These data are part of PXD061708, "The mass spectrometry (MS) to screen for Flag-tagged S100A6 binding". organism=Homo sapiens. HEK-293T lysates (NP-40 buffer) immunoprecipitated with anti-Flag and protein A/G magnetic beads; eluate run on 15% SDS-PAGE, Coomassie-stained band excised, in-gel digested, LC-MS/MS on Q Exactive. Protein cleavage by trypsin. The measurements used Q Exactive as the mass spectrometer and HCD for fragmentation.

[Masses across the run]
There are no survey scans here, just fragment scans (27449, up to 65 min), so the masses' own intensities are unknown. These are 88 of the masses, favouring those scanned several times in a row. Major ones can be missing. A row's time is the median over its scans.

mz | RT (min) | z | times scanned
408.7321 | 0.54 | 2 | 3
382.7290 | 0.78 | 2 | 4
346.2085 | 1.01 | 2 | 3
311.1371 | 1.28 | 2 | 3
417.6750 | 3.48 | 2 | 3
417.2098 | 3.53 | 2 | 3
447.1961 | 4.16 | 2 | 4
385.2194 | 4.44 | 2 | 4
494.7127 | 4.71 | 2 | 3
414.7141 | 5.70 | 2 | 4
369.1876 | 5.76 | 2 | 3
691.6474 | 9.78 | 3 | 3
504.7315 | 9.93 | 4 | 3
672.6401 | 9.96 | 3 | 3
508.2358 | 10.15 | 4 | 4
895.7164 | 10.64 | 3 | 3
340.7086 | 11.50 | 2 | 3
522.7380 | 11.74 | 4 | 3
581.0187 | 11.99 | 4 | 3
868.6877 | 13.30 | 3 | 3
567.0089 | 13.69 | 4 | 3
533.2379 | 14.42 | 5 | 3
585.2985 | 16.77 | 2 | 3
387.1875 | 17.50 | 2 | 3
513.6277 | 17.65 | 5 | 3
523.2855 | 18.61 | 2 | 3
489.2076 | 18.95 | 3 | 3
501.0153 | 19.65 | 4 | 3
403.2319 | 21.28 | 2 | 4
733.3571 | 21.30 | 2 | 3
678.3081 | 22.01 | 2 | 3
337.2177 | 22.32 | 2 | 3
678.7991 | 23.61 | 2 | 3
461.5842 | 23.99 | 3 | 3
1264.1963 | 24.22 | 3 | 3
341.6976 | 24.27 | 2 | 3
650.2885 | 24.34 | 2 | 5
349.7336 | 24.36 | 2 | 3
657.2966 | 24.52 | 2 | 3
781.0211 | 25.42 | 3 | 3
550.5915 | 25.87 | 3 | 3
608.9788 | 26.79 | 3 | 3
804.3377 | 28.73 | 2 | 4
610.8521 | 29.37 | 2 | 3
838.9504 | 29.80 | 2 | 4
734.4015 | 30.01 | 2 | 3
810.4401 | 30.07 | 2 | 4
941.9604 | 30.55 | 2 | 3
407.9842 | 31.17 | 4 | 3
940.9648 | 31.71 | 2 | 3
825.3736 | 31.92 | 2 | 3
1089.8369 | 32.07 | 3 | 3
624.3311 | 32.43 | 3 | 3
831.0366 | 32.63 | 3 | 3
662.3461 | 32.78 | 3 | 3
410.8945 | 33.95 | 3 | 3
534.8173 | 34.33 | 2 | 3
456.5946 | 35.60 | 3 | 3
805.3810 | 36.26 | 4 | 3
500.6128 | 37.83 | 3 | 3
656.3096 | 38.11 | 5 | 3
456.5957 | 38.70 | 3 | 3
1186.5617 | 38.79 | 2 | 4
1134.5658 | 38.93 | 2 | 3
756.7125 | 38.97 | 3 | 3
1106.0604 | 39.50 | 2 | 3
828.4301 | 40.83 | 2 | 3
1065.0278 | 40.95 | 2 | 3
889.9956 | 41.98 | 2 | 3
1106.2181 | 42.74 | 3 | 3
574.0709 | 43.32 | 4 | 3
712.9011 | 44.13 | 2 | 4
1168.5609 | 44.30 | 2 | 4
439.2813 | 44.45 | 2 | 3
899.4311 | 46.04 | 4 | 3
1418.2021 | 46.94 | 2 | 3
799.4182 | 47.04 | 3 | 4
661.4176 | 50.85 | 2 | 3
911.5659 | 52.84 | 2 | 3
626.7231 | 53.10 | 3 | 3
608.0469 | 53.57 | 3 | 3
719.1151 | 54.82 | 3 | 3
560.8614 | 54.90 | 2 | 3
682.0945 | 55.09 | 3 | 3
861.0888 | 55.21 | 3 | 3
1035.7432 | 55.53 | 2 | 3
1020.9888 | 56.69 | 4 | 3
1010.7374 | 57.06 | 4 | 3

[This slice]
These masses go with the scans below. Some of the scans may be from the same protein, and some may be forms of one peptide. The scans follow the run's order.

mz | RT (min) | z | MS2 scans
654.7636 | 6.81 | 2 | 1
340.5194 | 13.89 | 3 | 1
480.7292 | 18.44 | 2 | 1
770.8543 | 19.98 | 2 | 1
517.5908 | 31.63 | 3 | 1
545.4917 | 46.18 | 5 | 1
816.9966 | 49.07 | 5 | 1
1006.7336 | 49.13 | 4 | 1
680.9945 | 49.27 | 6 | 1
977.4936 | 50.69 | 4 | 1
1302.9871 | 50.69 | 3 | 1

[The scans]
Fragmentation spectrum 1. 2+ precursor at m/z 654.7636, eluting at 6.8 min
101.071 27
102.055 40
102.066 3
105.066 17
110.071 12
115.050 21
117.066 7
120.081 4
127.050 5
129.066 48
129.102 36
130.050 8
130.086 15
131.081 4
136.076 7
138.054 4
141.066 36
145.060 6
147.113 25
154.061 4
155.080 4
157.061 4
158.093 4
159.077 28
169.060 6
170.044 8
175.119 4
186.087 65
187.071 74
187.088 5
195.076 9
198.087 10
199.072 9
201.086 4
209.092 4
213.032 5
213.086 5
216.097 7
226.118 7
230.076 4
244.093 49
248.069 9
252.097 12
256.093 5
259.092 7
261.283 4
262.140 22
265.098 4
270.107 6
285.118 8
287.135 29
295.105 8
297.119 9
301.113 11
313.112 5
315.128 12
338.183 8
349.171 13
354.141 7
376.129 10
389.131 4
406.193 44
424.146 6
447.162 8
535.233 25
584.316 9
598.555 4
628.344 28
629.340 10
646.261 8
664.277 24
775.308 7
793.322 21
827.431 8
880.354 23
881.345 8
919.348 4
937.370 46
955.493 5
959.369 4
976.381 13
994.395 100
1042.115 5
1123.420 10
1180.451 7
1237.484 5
Peak assignments: 101.071 = a2+, 102.055 = immonium E, 115.050 = int(GG), 117.066 = int(GS-CO), 127.050 = int(GS-H2O), 129.066 = b2+, 129.102 = y1-H2O+, 130.086 = y1-NH3+, 145.060 = int(GS), 147.113 = y1+, 158.093 = a3+, 159.077 = int(GE-CO), 169.060 = int(GE-H2O), 186.087 = b3+, 187.071 = int(GE), 244.093 = int(GGE), 259.092 = int(EE), 262.140 = y2+, 287.135 = a4+, 297.119 = b4-H2O+, 301.113 = int(GGEG), 315.128 = b4+, 349.171 = y3+, 354.141 = b5-H2O+, 389.131 = int(EGSD), 406.193 = y4+, 535.233 = y5+, 664.277 = y6+, 775.308 = y7-H2O+, 793.322 = y7+, 880.354 = y8+, 937.370 = y9+, 976.381 = y10-H2O+, 994.395 = y10+, 1180.451 = y12+, 1237.484 = y13+
Best match: AGGEGGSEEEGSDK (high, 99%)

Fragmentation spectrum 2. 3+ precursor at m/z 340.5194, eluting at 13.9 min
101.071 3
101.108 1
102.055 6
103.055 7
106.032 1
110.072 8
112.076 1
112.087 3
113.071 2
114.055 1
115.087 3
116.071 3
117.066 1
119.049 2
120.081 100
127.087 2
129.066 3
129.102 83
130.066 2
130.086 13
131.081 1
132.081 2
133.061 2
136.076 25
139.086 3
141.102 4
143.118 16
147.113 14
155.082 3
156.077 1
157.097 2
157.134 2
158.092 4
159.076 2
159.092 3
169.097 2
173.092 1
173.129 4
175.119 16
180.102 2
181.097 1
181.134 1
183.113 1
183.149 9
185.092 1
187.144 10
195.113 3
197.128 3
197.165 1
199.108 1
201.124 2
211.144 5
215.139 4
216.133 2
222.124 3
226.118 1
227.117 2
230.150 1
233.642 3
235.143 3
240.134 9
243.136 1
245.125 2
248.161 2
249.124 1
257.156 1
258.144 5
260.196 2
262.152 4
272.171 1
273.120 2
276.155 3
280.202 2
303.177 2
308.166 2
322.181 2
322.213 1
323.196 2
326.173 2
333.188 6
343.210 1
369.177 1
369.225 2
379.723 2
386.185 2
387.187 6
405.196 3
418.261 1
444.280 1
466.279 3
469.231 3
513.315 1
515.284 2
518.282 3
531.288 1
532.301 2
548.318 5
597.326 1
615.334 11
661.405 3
Peak assignments: 101.108 = immonium K, 102.055 = immonium E, 120.081 = immonium F, 129.102 = y1-H2O+, 130.066 = y2-NH3++, 130.086 = y1-NH3+, 147.113 = y1+, 249.124 = a2+, 258.144 = y2-H2O+, 276.155 = y2+, 387.187 = y3-H2O+, 405.196 = y3+, 469.231 = int(PLEE), 518.282 = y4+, 597.326 = y5-H2O+, 615.334 = y5+
Best match: FEKPLEEK (fairly high, 90%)

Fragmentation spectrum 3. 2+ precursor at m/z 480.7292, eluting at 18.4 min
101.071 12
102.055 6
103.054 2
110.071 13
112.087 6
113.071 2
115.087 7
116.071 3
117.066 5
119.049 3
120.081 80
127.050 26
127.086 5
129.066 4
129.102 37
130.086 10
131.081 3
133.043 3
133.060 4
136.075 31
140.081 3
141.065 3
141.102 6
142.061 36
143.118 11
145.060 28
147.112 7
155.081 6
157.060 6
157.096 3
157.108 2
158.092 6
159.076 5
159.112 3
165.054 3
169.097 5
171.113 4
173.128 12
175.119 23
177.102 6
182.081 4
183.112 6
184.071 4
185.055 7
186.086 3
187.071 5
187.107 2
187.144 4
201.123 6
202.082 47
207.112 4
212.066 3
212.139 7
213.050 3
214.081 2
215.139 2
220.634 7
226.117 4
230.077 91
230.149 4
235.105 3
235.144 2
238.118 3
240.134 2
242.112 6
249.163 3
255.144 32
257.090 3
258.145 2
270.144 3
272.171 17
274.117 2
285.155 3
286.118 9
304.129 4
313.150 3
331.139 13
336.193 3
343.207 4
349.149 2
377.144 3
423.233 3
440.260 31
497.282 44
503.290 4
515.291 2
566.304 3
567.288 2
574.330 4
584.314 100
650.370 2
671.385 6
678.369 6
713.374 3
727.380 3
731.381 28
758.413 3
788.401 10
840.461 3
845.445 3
Peak assignments: 112.087 = immonium R-NH3, 120.081 = immonium F, 127.086 = int(GP-CO), 141.102 = int(PA-CO), 145.060 = a1+, 155.081 = int(GP), 157.108 = y1-H2O+, 158.092 = y1-NH3+, 169.097 = int(PA), 175.119 = y1+, 202.082 = a2+, 207.112 = int(FS-CO), 212.066 = b2-H2O+, 220.634 = y4++, 226.117 = int(GPA), 230.077 = b2+, 235.105 = int(FS), 242.112 = int(SGP), 255.144 = y2-NH3+, 272.171 = y2+, 313.150 = int(SGPA), 343.207 = y3+, 349.149 = a3+, 377.144 = b3+, 423.233 = y4-NH3+, 440.260 = y4+, 497.282 = y5+, 566.304 = y6-H2O+, 567.288 = y6-NH3+, 584.314 = y6+, 713.374 = y7-H2O+, 731.381 = y7+, 788.401 = y8+
Best match: [+57.0215]-DGFSGPAPR (medium, 70%); D[+57.0215]GFSGPAPR (very low, 20%)
The site of the modification is ambiguous.

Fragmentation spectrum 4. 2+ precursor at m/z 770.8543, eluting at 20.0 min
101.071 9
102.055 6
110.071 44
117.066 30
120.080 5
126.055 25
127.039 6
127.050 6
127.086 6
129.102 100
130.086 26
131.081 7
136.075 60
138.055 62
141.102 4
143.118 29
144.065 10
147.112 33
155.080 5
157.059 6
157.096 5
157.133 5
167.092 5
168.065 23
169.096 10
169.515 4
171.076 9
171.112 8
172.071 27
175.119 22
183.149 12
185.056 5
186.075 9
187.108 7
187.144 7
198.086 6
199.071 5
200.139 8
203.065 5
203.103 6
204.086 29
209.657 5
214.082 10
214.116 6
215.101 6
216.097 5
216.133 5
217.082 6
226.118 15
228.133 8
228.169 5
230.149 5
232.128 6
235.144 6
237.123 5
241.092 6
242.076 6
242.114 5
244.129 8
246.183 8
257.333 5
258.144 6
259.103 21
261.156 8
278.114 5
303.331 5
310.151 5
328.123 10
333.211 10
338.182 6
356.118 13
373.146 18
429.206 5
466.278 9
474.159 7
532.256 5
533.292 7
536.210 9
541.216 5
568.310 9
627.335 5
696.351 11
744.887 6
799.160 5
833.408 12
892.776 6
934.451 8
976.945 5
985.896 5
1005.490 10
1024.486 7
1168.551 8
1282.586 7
Peak assignments: 102.055 = immonium E, 110.071 = immonium H, 117.066 = a1+, 129.102 = y1-H2O+, 130.086 = y1-NH3+, 136.075 = immonium Y, 147.112 = y1+, 228.169 = y2-H2O+, 241.092 = b2-H2O+, 242.076 = b2-NH3+, 246.183 = y2+, 259.103 = b2+, 310.151 = int(ATH), 333.211 = y3+, 356.118 = b3-NH3+, 373.146 = b3+, 533.292 = y5+, 536.210 = b4+, 696.351 = y6+, 833.408 = y7+, 934.451 = y8+, 1005.490 = y9+, 1168.551 = y10+, 1282.586 = y11+
Best match: [+57.0215]-SNNYATHYAESVK (medium, 70%)

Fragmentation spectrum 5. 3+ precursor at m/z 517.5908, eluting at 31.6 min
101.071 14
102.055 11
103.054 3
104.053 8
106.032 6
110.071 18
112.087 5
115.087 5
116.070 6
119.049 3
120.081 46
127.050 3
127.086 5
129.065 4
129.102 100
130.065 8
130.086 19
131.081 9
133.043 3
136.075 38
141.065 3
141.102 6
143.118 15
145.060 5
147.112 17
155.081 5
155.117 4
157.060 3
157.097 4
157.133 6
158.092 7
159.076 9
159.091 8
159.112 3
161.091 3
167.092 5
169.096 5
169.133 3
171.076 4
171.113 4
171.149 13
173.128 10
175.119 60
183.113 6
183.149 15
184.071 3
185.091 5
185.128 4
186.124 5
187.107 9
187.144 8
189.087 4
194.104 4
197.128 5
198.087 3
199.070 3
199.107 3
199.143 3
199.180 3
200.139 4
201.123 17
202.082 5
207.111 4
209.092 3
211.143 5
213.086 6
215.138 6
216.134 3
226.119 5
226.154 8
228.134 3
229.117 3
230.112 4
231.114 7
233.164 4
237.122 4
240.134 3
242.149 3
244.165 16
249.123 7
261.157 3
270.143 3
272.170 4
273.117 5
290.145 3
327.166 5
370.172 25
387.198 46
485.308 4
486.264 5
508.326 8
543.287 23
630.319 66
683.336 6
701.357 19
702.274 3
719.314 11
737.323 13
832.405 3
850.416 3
Peak assignments: 101.071 = immonium Q, 104.053 = immonium M, 112.087 = immonium R-NH3, 136.075 = immonium Y, 158.092 = y1-NH3+, 175.119 = y1+, 194.104 = y3++, 273.117 = y2-NH3+, 290.145 = y2+, 370.172 = y3-NH3+, 387.198 = y3+, 486.264 = y4+, 543.287 = y5+, 630.319 = y6+, 701.357 = y7+, 719.314 = b6-H2O+, 737.323 = b6+, 832.405 = b7-H2O+, 850.416 = b7+
Best match: IYQMSNLASGVPDR (low, 50%); LYQMSNLASGVPDR (low, 50%)
The I/L forms fit the peaks equally well.

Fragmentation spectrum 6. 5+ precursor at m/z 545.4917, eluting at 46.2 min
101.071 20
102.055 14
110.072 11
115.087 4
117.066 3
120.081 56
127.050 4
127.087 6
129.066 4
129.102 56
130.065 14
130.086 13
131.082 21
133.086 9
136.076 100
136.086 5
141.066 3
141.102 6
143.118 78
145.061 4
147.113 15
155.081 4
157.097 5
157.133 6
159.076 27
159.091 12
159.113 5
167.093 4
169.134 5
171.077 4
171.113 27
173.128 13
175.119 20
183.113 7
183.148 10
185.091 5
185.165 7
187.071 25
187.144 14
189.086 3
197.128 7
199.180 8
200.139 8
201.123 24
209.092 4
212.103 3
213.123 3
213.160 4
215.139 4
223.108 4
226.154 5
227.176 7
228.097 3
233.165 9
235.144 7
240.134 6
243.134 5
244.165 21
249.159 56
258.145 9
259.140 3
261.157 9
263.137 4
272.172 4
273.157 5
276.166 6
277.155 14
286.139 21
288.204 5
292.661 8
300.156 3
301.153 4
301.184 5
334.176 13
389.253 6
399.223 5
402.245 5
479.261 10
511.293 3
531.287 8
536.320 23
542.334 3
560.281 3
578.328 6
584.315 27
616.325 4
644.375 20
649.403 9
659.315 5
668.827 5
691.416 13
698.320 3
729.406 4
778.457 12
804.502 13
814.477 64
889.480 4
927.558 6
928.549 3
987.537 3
Peak assignments: 102.055 = a1+, 120.081 = immonium F, 129.102 = y1-H2O+, 130.086 = y1-NH3+, 131.082 = y2++, 147.113 = y1+, 240.134 = y4++, 261.157 = y2+, 479.261 = y4+, 536.320 = y10-H2O++, 578.328 = y5+, 659.315 = b5+, 691.416 = y6+, 804.502 = y7+
Best match: EELMRM[+15.9949]LAEDELRDAVLLVFANK picked at isotope +2 (low, 40%); EELM[+15.9949]RMLAEDELRDAVLLVFANK picked at isotope +2 (very low, 10%)
The site of the modification is ambiguous.

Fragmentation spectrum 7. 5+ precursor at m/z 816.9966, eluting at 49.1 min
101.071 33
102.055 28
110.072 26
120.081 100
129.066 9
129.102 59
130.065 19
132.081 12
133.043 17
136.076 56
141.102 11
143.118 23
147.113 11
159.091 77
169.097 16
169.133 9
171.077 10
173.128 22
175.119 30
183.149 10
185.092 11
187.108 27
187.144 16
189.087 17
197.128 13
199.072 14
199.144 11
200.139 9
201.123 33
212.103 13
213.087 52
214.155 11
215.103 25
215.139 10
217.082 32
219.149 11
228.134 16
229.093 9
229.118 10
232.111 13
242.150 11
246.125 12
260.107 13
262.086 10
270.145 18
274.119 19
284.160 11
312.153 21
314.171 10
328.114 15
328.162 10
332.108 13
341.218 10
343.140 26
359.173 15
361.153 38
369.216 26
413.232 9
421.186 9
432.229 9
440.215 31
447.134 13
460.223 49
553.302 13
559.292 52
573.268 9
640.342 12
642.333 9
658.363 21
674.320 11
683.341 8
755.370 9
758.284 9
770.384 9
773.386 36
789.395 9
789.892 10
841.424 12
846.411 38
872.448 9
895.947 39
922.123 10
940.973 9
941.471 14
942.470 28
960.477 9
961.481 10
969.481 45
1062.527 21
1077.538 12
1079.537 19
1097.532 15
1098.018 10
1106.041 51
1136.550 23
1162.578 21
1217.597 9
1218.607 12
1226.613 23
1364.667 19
Peak assignments: 101.071 = immonium Q, 102.055 = immonium E, 110.072 = immonium H, 120.081 = immonium F, 133.043 = immonium C(cam), 159.091 = immonium W, 169.097 = int(VS-H2O), 173.128 = a2+, 175.119 = y1+, 185.092 = int(DP-CO), 187.108 = int(VS), 189.087 = int(SE-CO), 199.072 = int(SE-H2O), 199.144 = int(VV), 200.139 = int(VQ-CO), 201.123 = b2+, 213.087 = int(DP), 214.155 = int(QI-CO), 215.103 = int(VD), 217.082 = int(SE), 228.134 = int(VQ), 229.093 = int(NN), 229.118 = int(VE), 232.111 = int(C[+57.0215]V-CO), 242.150 = int(QI), 246.125 = int(SW-CO), 260.107 = int(C[+57.0215]V), 262.086 = int(TC[+57.0215]), 274.119 = int(SW), 312.153 = int(PDV), 314.171 = int(VVD), 328.114 = int(DDP), 328.162 = int(VNN), 332.108 = int(SED), 341.218 = int(VQI), 343.140 = b3-H2O+, 359.173 = int(C[+57.0215]VV), 361.153 = b3+, 413.232 = y3+, 421.186 = int(SWF), 432.229 = a4+, 440.215 = int(PDVQ), 447.134 = int(SEDD), 460.223 = b4+, 553.302 = int(PDVQI), 559.292 = b5+, 640.342 = b6-H2O+, 642.333 = y5+, 658.363 = b6+, 674.320 = y11-NH3++, 755.370 = b7-H2O+, 770.384 = y6+, 773.386 = b7+, 789.395 = y13++, 789.892 = y13++ isotope, 841.424 = y7+, 846.411 = y14++, 872.448 = b8+, 895.947 = y15++, 941.471 = b9-H2O+, 942.470 = y8+, 960.477 = y16-H2O++, 969.481 = y16++, 1062.527 = y17++, 1097.532 = y18-NH3++, 1106.041 = y18++, 1136.550 = y9+, 1162.578 = y19++, 1217.597 = y10-H2O+, 1218.607 = y10-NH3+, 1226.613 = y20++, 1364.667 = y11+
Best match: VTC[+57.0215]VVVDVSEDDPDVQISWFVNNVEVH[+57.0215]TAQTQTHR (low, 55%); VTC[+57.0215]VVVDVSEDDPDVQISWFVNNVE[+57.0215]VHTAQTQTHR (very low, 20%)
The site of the modification is ambiguous.

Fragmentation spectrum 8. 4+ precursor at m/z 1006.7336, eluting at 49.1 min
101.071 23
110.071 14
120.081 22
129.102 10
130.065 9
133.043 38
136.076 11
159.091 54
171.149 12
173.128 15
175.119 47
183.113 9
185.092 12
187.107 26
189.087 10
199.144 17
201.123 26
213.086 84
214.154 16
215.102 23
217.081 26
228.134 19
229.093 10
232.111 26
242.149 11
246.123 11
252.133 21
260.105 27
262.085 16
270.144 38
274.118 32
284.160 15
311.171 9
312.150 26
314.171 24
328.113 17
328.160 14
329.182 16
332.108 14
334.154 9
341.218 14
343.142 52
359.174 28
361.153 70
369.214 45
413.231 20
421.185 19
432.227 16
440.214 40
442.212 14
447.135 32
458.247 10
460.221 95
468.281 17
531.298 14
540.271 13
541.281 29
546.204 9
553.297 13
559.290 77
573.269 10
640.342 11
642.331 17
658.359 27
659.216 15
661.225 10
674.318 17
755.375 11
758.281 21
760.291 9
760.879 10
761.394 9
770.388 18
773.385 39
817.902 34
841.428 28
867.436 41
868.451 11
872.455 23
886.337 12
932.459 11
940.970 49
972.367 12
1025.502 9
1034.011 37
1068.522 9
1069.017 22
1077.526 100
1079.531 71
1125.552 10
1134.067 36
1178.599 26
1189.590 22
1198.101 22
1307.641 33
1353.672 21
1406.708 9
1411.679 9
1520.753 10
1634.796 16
Peak assignments: 101.071 = immonium Q, 110.071 = immonium H, 120.081 = immonium F, 133.043 = immonium C(cam), 159.091 = immonium W, 171.149 = int(VV-CO), 173.128 = a2+, 175.119 = y1+, 183.113 = b2-H2O+, 185.092 = int(DP-CO), 187.107 = int(VS), 189.087 = int(SE-CO), 199.144 = int(VV), 201.123 = b2+, 213.086 = int(DP), 214.154 = int(QI-CO), 215.102 = int(VD), 217.081 = int(SE), 228.134 = int(VQ), 229.093 = int(NN), 232.111 = int(C[+57.0215]V-CO), 242.149 = int(QI), 246.123 = int(SW-CO), 260.105 = int(C[+57.0215]V), 262.085 = int(TC[+57.0215]), 274.118 = int(SW), 311.171 = int(QIS-H2O), 314.171 = int(VVD), 328.113 = int(DDP), 328.160 = int(VNN), 329.182 = int(QIS), 332.108 = int(SED), 334.154 = int(WF), 341.218 = int(VQI), 343.142 = b3-H2O+, 359.174 = int(C[+57.0215]VV), 361.153 = b3+, 421.185 = int(SWF), 432.227 = a4+, 440.214 = int(PDVQ), 442.212 = b4-H2O+, 447.135 = int(SEDD), 460.221 = b4+, 531.298 = a5+, 540.271 = y9++, 541.281 = y4+, 553.297 = int(PDVQI), 559.290 = b5+, 640.342 = b6-H2O+, 642.331 = y5+, 658.359 = b6+, 755.375 = b7-H2O+, 760.879 = y13++, 770.388 = y6+, 773.385 = b7+, 817.902 = y14++, 841.428 = y7+, 867.436 = y15++, 872.455 = b8+, 932.459 = y16-NH3++, 940.970 = y16++, 1025.502 = y17-NH3++, 1034.011 = y17++, 1068.522 = y18-H2O++, 1069.017 = y18-NH3++, 1077.526 = y18++, 1079.531 = y9+, 1125.552 = y19-NH3++, 1134.067 = y19++, 1178.599 = y10+, 1189.590 = y20-NH3++, 1198.101 = y20++, 1307.641 = y11+, 1353.672 = y23++, 1406.708 = y12+, 1520.753 = y13+, 1634.796 = y14+
Best match: VTC[+57.0215]VVVDVSEDDPDVQISWFVNNVEVHTAQTQTHR (high, 99%)

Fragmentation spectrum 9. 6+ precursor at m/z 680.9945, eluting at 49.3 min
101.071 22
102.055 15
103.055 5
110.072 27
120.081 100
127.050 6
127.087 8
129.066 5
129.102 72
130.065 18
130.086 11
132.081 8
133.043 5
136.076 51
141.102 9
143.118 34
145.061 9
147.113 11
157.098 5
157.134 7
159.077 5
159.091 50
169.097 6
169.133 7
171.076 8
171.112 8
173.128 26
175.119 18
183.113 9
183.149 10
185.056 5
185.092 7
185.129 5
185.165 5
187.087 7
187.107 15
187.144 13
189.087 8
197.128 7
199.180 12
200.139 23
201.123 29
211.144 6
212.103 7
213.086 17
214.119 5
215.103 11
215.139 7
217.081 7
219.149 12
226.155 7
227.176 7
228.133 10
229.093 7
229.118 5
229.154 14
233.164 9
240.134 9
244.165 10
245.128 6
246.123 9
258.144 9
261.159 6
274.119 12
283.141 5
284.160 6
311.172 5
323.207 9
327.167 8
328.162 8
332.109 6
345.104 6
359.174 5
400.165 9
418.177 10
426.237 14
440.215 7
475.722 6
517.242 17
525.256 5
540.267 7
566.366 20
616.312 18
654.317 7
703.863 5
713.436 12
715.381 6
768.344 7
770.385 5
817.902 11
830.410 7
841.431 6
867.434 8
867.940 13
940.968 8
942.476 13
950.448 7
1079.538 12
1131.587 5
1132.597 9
Against scan 8, the neutral mass is about 57.02 Da heavier. Shared peaks include scan 8's y1+, y6+, y7+, y9+, y9++, y14++, y15++ and y16++. Moved by the same mass: scan 8's b2+ to 258.144, b3+ to 418.177, b4+ to 517.242, b5+ to 616.312, b6+ to 715.381.
Peak assignments: 101.071 = immonium Q, 102.055 = immonium E, 110.072 = immonium H, 120.081 = immonium F, 129.102 = a1+, 133.043 = immonium C(cam), 157.098 = b1+, 159.091 = immonium W, 175.119 = y1+, 240.134 = b2-H2O+, 258.144 = b2+, 328.162 = int(VNN), 332.109 = int(SED), 359.174 = int(C[+57.0215]VV), 400.165 = b3-H2O+, 418.177 = b3+, 440.215 = int(PDVQ), 517.242 = b4+, 540.267 = y9++, 616.312 = b5+, 654.317 = y11++, 703.863 = y12++, 715.381 = b6+, 770.385 = y6+, 817.902 = y14++, 830.410 = b7+, 841.431 = y7+, 867.434 = y15++, 867.940 = y15++ isotope, 940.968 = y16++, 942.476 = y8+, 1079.538 = y9+
Best match: [+57.0215]-VTC[+57.0215]VVVDVSEDDPDVQISWFVNNVEVHTAQTQTHR (fairly high, 85%)

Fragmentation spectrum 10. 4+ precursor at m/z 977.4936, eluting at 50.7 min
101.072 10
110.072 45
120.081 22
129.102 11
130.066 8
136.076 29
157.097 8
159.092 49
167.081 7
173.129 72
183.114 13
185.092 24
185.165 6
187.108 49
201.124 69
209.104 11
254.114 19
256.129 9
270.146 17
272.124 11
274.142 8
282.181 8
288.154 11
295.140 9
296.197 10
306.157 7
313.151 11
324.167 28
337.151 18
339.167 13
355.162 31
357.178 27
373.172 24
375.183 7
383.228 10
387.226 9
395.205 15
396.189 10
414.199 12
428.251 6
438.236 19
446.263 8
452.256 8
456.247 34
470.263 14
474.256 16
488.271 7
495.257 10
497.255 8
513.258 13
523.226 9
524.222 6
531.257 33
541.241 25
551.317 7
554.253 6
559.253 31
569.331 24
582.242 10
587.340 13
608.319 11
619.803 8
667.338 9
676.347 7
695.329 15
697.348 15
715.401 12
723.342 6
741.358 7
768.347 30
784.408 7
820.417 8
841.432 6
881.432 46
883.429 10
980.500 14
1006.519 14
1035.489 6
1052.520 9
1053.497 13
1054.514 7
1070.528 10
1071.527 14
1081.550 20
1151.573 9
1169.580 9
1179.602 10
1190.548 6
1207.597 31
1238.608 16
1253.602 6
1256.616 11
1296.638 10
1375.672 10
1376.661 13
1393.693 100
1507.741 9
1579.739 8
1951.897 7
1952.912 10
Peak assignments: 101.072 = immonium Q, 110.072 = immonium H, 120.081 = immonium F, 136.076 = immonium Y, 157.097 = int(PS-CO), 159.092 = immonium W, 167.081 = int(PS-H2O), 173.129 = a2+, 183.114 = b2-H2O+, 185.092 = int(PS), 187.108 = y2+, 201.124 = b2+, 209.104 = int(AH), 254.114 = int(PSS-H2O), 256.129 = int(VSS-H2O), 270.146 = b3-H2O+, 272.124 = int(PSS), 274.142 = int(VSS), 288.154 = b3+, 295.140 = int(PSQ-H2O), 306.157 = y3-H2O+, 313.151 = int(PSQ), 324.167 = y3+, 357.178 = b4-H2O+, 373.172 = int(PSST), 375.183 = b4+, 387.226 = int(SSVL), 395.205 = y4+, 414.199 = int(PSQT), 428.251 = int(SVLQ), 446.263 = a5+, 456.247 = b5-H2O+, 474.256 = b5+, 559.253 = int(PSSTW), 569.331 = b6-H2O+, 587.340 = b6+, 608.319 = y6+, 697.348 = y13++, 715.401 = b7+, 768.347 = y7+, 881.432 = y8+, 980.500 = y9+, 1006.519 = b10+, 1081.550 = y10+, 1151.573 = b11-H2O+, 1169.580 = b11+, 1238.608 = b12-H2O+, 1256.616 = b12+, 1296.638 = y12+, 1375.672 = y13-H2O+, 1376.661 = y13-NH3+, 1393.693 = y13+
Best match: TVSSVLQSGFYSLSSLVTVPSSTWPSQTVIC[+57.0215]NVAHPA (high, 99%)

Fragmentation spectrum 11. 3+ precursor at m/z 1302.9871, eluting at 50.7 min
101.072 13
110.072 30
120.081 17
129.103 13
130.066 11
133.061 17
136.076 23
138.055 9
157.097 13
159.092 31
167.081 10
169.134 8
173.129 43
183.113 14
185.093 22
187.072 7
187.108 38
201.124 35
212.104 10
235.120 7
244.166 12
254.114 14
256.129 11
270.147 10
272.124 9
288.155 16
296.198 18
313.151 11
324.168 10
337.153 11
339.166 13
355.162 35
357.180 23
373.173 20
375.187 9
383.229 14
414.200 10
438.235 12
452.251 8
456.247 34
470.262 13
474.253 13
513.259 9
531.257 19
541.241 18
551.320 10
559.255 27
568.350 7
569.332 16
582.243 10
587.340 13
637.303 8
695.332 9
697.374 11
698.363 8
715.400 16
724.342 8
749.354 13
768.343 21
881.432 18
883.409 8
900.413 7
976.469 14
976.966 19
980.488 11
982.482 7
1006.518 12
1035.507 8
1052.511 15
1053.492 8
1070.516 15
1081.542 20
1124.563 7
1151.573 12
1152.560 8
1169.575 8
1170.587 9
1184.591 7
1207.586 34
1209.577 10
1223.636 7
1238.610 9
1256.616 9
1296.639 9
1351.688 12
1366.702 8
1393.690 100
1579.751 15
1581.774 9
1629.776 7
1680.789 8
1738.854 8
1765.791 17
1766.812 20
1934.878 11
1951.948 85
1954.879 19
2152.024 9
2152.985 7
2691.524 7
Same neutral mass as scan 10, at another charge and at about the same time. Shared peaks include that scan's y2+, y3+, y7+, y8+, y9+, y10+, y12+ and y13+.
Peak assignments: 101.072 = immonium Q, 110.072 = immonium H, 120.081 = immonium F, 136.076 = immonium Y, 157.097 = int(PS-CO), 159.092 = immonium W, 167.081 = int(PS-H2O), 173.129 = a2+, 183.113 = b2-H2O+, 185.093 = int(PS), 187.108 = y2+, 201.124 = b2+, 235.120 = int(HP), 254.114 = int(PSS-H2O), 270.147 = b3-H2O+, 272.124 = int(PSS), 288.155 = b3+, 313.151 = int(PSQ), 324.168 = y3+, 357.180 = b4-H2O+, 373.173 = int(PSST), 375.187 = b4+, 414.200 = int(PSQT), 456.247 = b5-H2O+, 474.253 = b5+, 569.332 = b6-H2O+, 587.340 = b6+, 697.374 = b7-H2O+, 698.363 = b7-NH3+, 715.400 = b7+, 768.343 = y7+, 881.432 = y8+, 976.469 = y18++, 976.966 = y18++ isotope, 980.488 = y9+, 1006.518 = b10+, 1081.542 = y10+, 1151.573 = b11-H2O+, 1152.560 = b11-NH3+, 1169.575 = b11+, 1170.587 = b11+ isotope, 1238.610 = b12-H2O+, 1256.616 = b12+, 1296.639 = y12+, 1351.688 = b13-H2O+, 1393.690 = y13+, 1579.751 = y14+, 1680.789 = y15+, 1934.878 = y18-NH3+, 1951.948 = y18+, 2152.024 = y20+
Best match: TVSSVLQSGFYSLSSLVTVPSSTWPSQTVIC[+57.0215]NVAHPA (high, 99%)

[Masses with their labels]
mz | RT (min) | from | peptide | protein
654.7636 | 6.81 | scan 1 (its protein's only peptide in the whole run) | AGGEGGSEEEGSDK | NEFM (rests on one peptide)
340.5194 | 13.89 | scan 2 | FEKPLEEK | -
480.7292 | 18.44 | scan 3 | [+57.0215]-DGFSGPAPR (site uncertain) | -
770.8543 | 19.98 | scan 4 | [+57.0215]-SNNYATHYAESVK (uncertain) | -
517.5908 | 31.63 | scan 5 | IYQMSNLASGVPDR (I or L uncertain) | -
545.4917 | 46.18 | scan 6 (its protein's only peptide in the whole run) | EELMRM[+15.9949]LAEDELRDAVLLVFANK picked at isotope +2 (only a guess) | ARF1 (or a close relative), if the peptide is right (rests on one peptide)
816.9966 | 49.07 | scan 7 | VTC[+57.0215]VVVDVSEDDPDVQISWFVNNVEVH[+57.0215]TAQTQTHR (uncertain) | -
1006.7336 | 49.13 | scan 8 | VTC[+57.0215]VVVDVSEDDPDVQISWFVNNVEVHTAQTQTHR | -
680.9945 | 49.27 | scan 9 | [+57.0215]-VTC[+57.0215]VVVDVSEDDPDVQISWFVNNVEVHTAQTQTHR | -
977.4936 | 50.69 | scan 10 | TVSSVLQSGFYSLSSLVTVPSSTWPSQTVIC[+57.0215]NVAHPA | -
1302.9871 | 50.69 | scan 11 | TVSSVLQSGFYSLSSLVTVPSSTWPSQTVIC[+57.0215]NVAHPA | -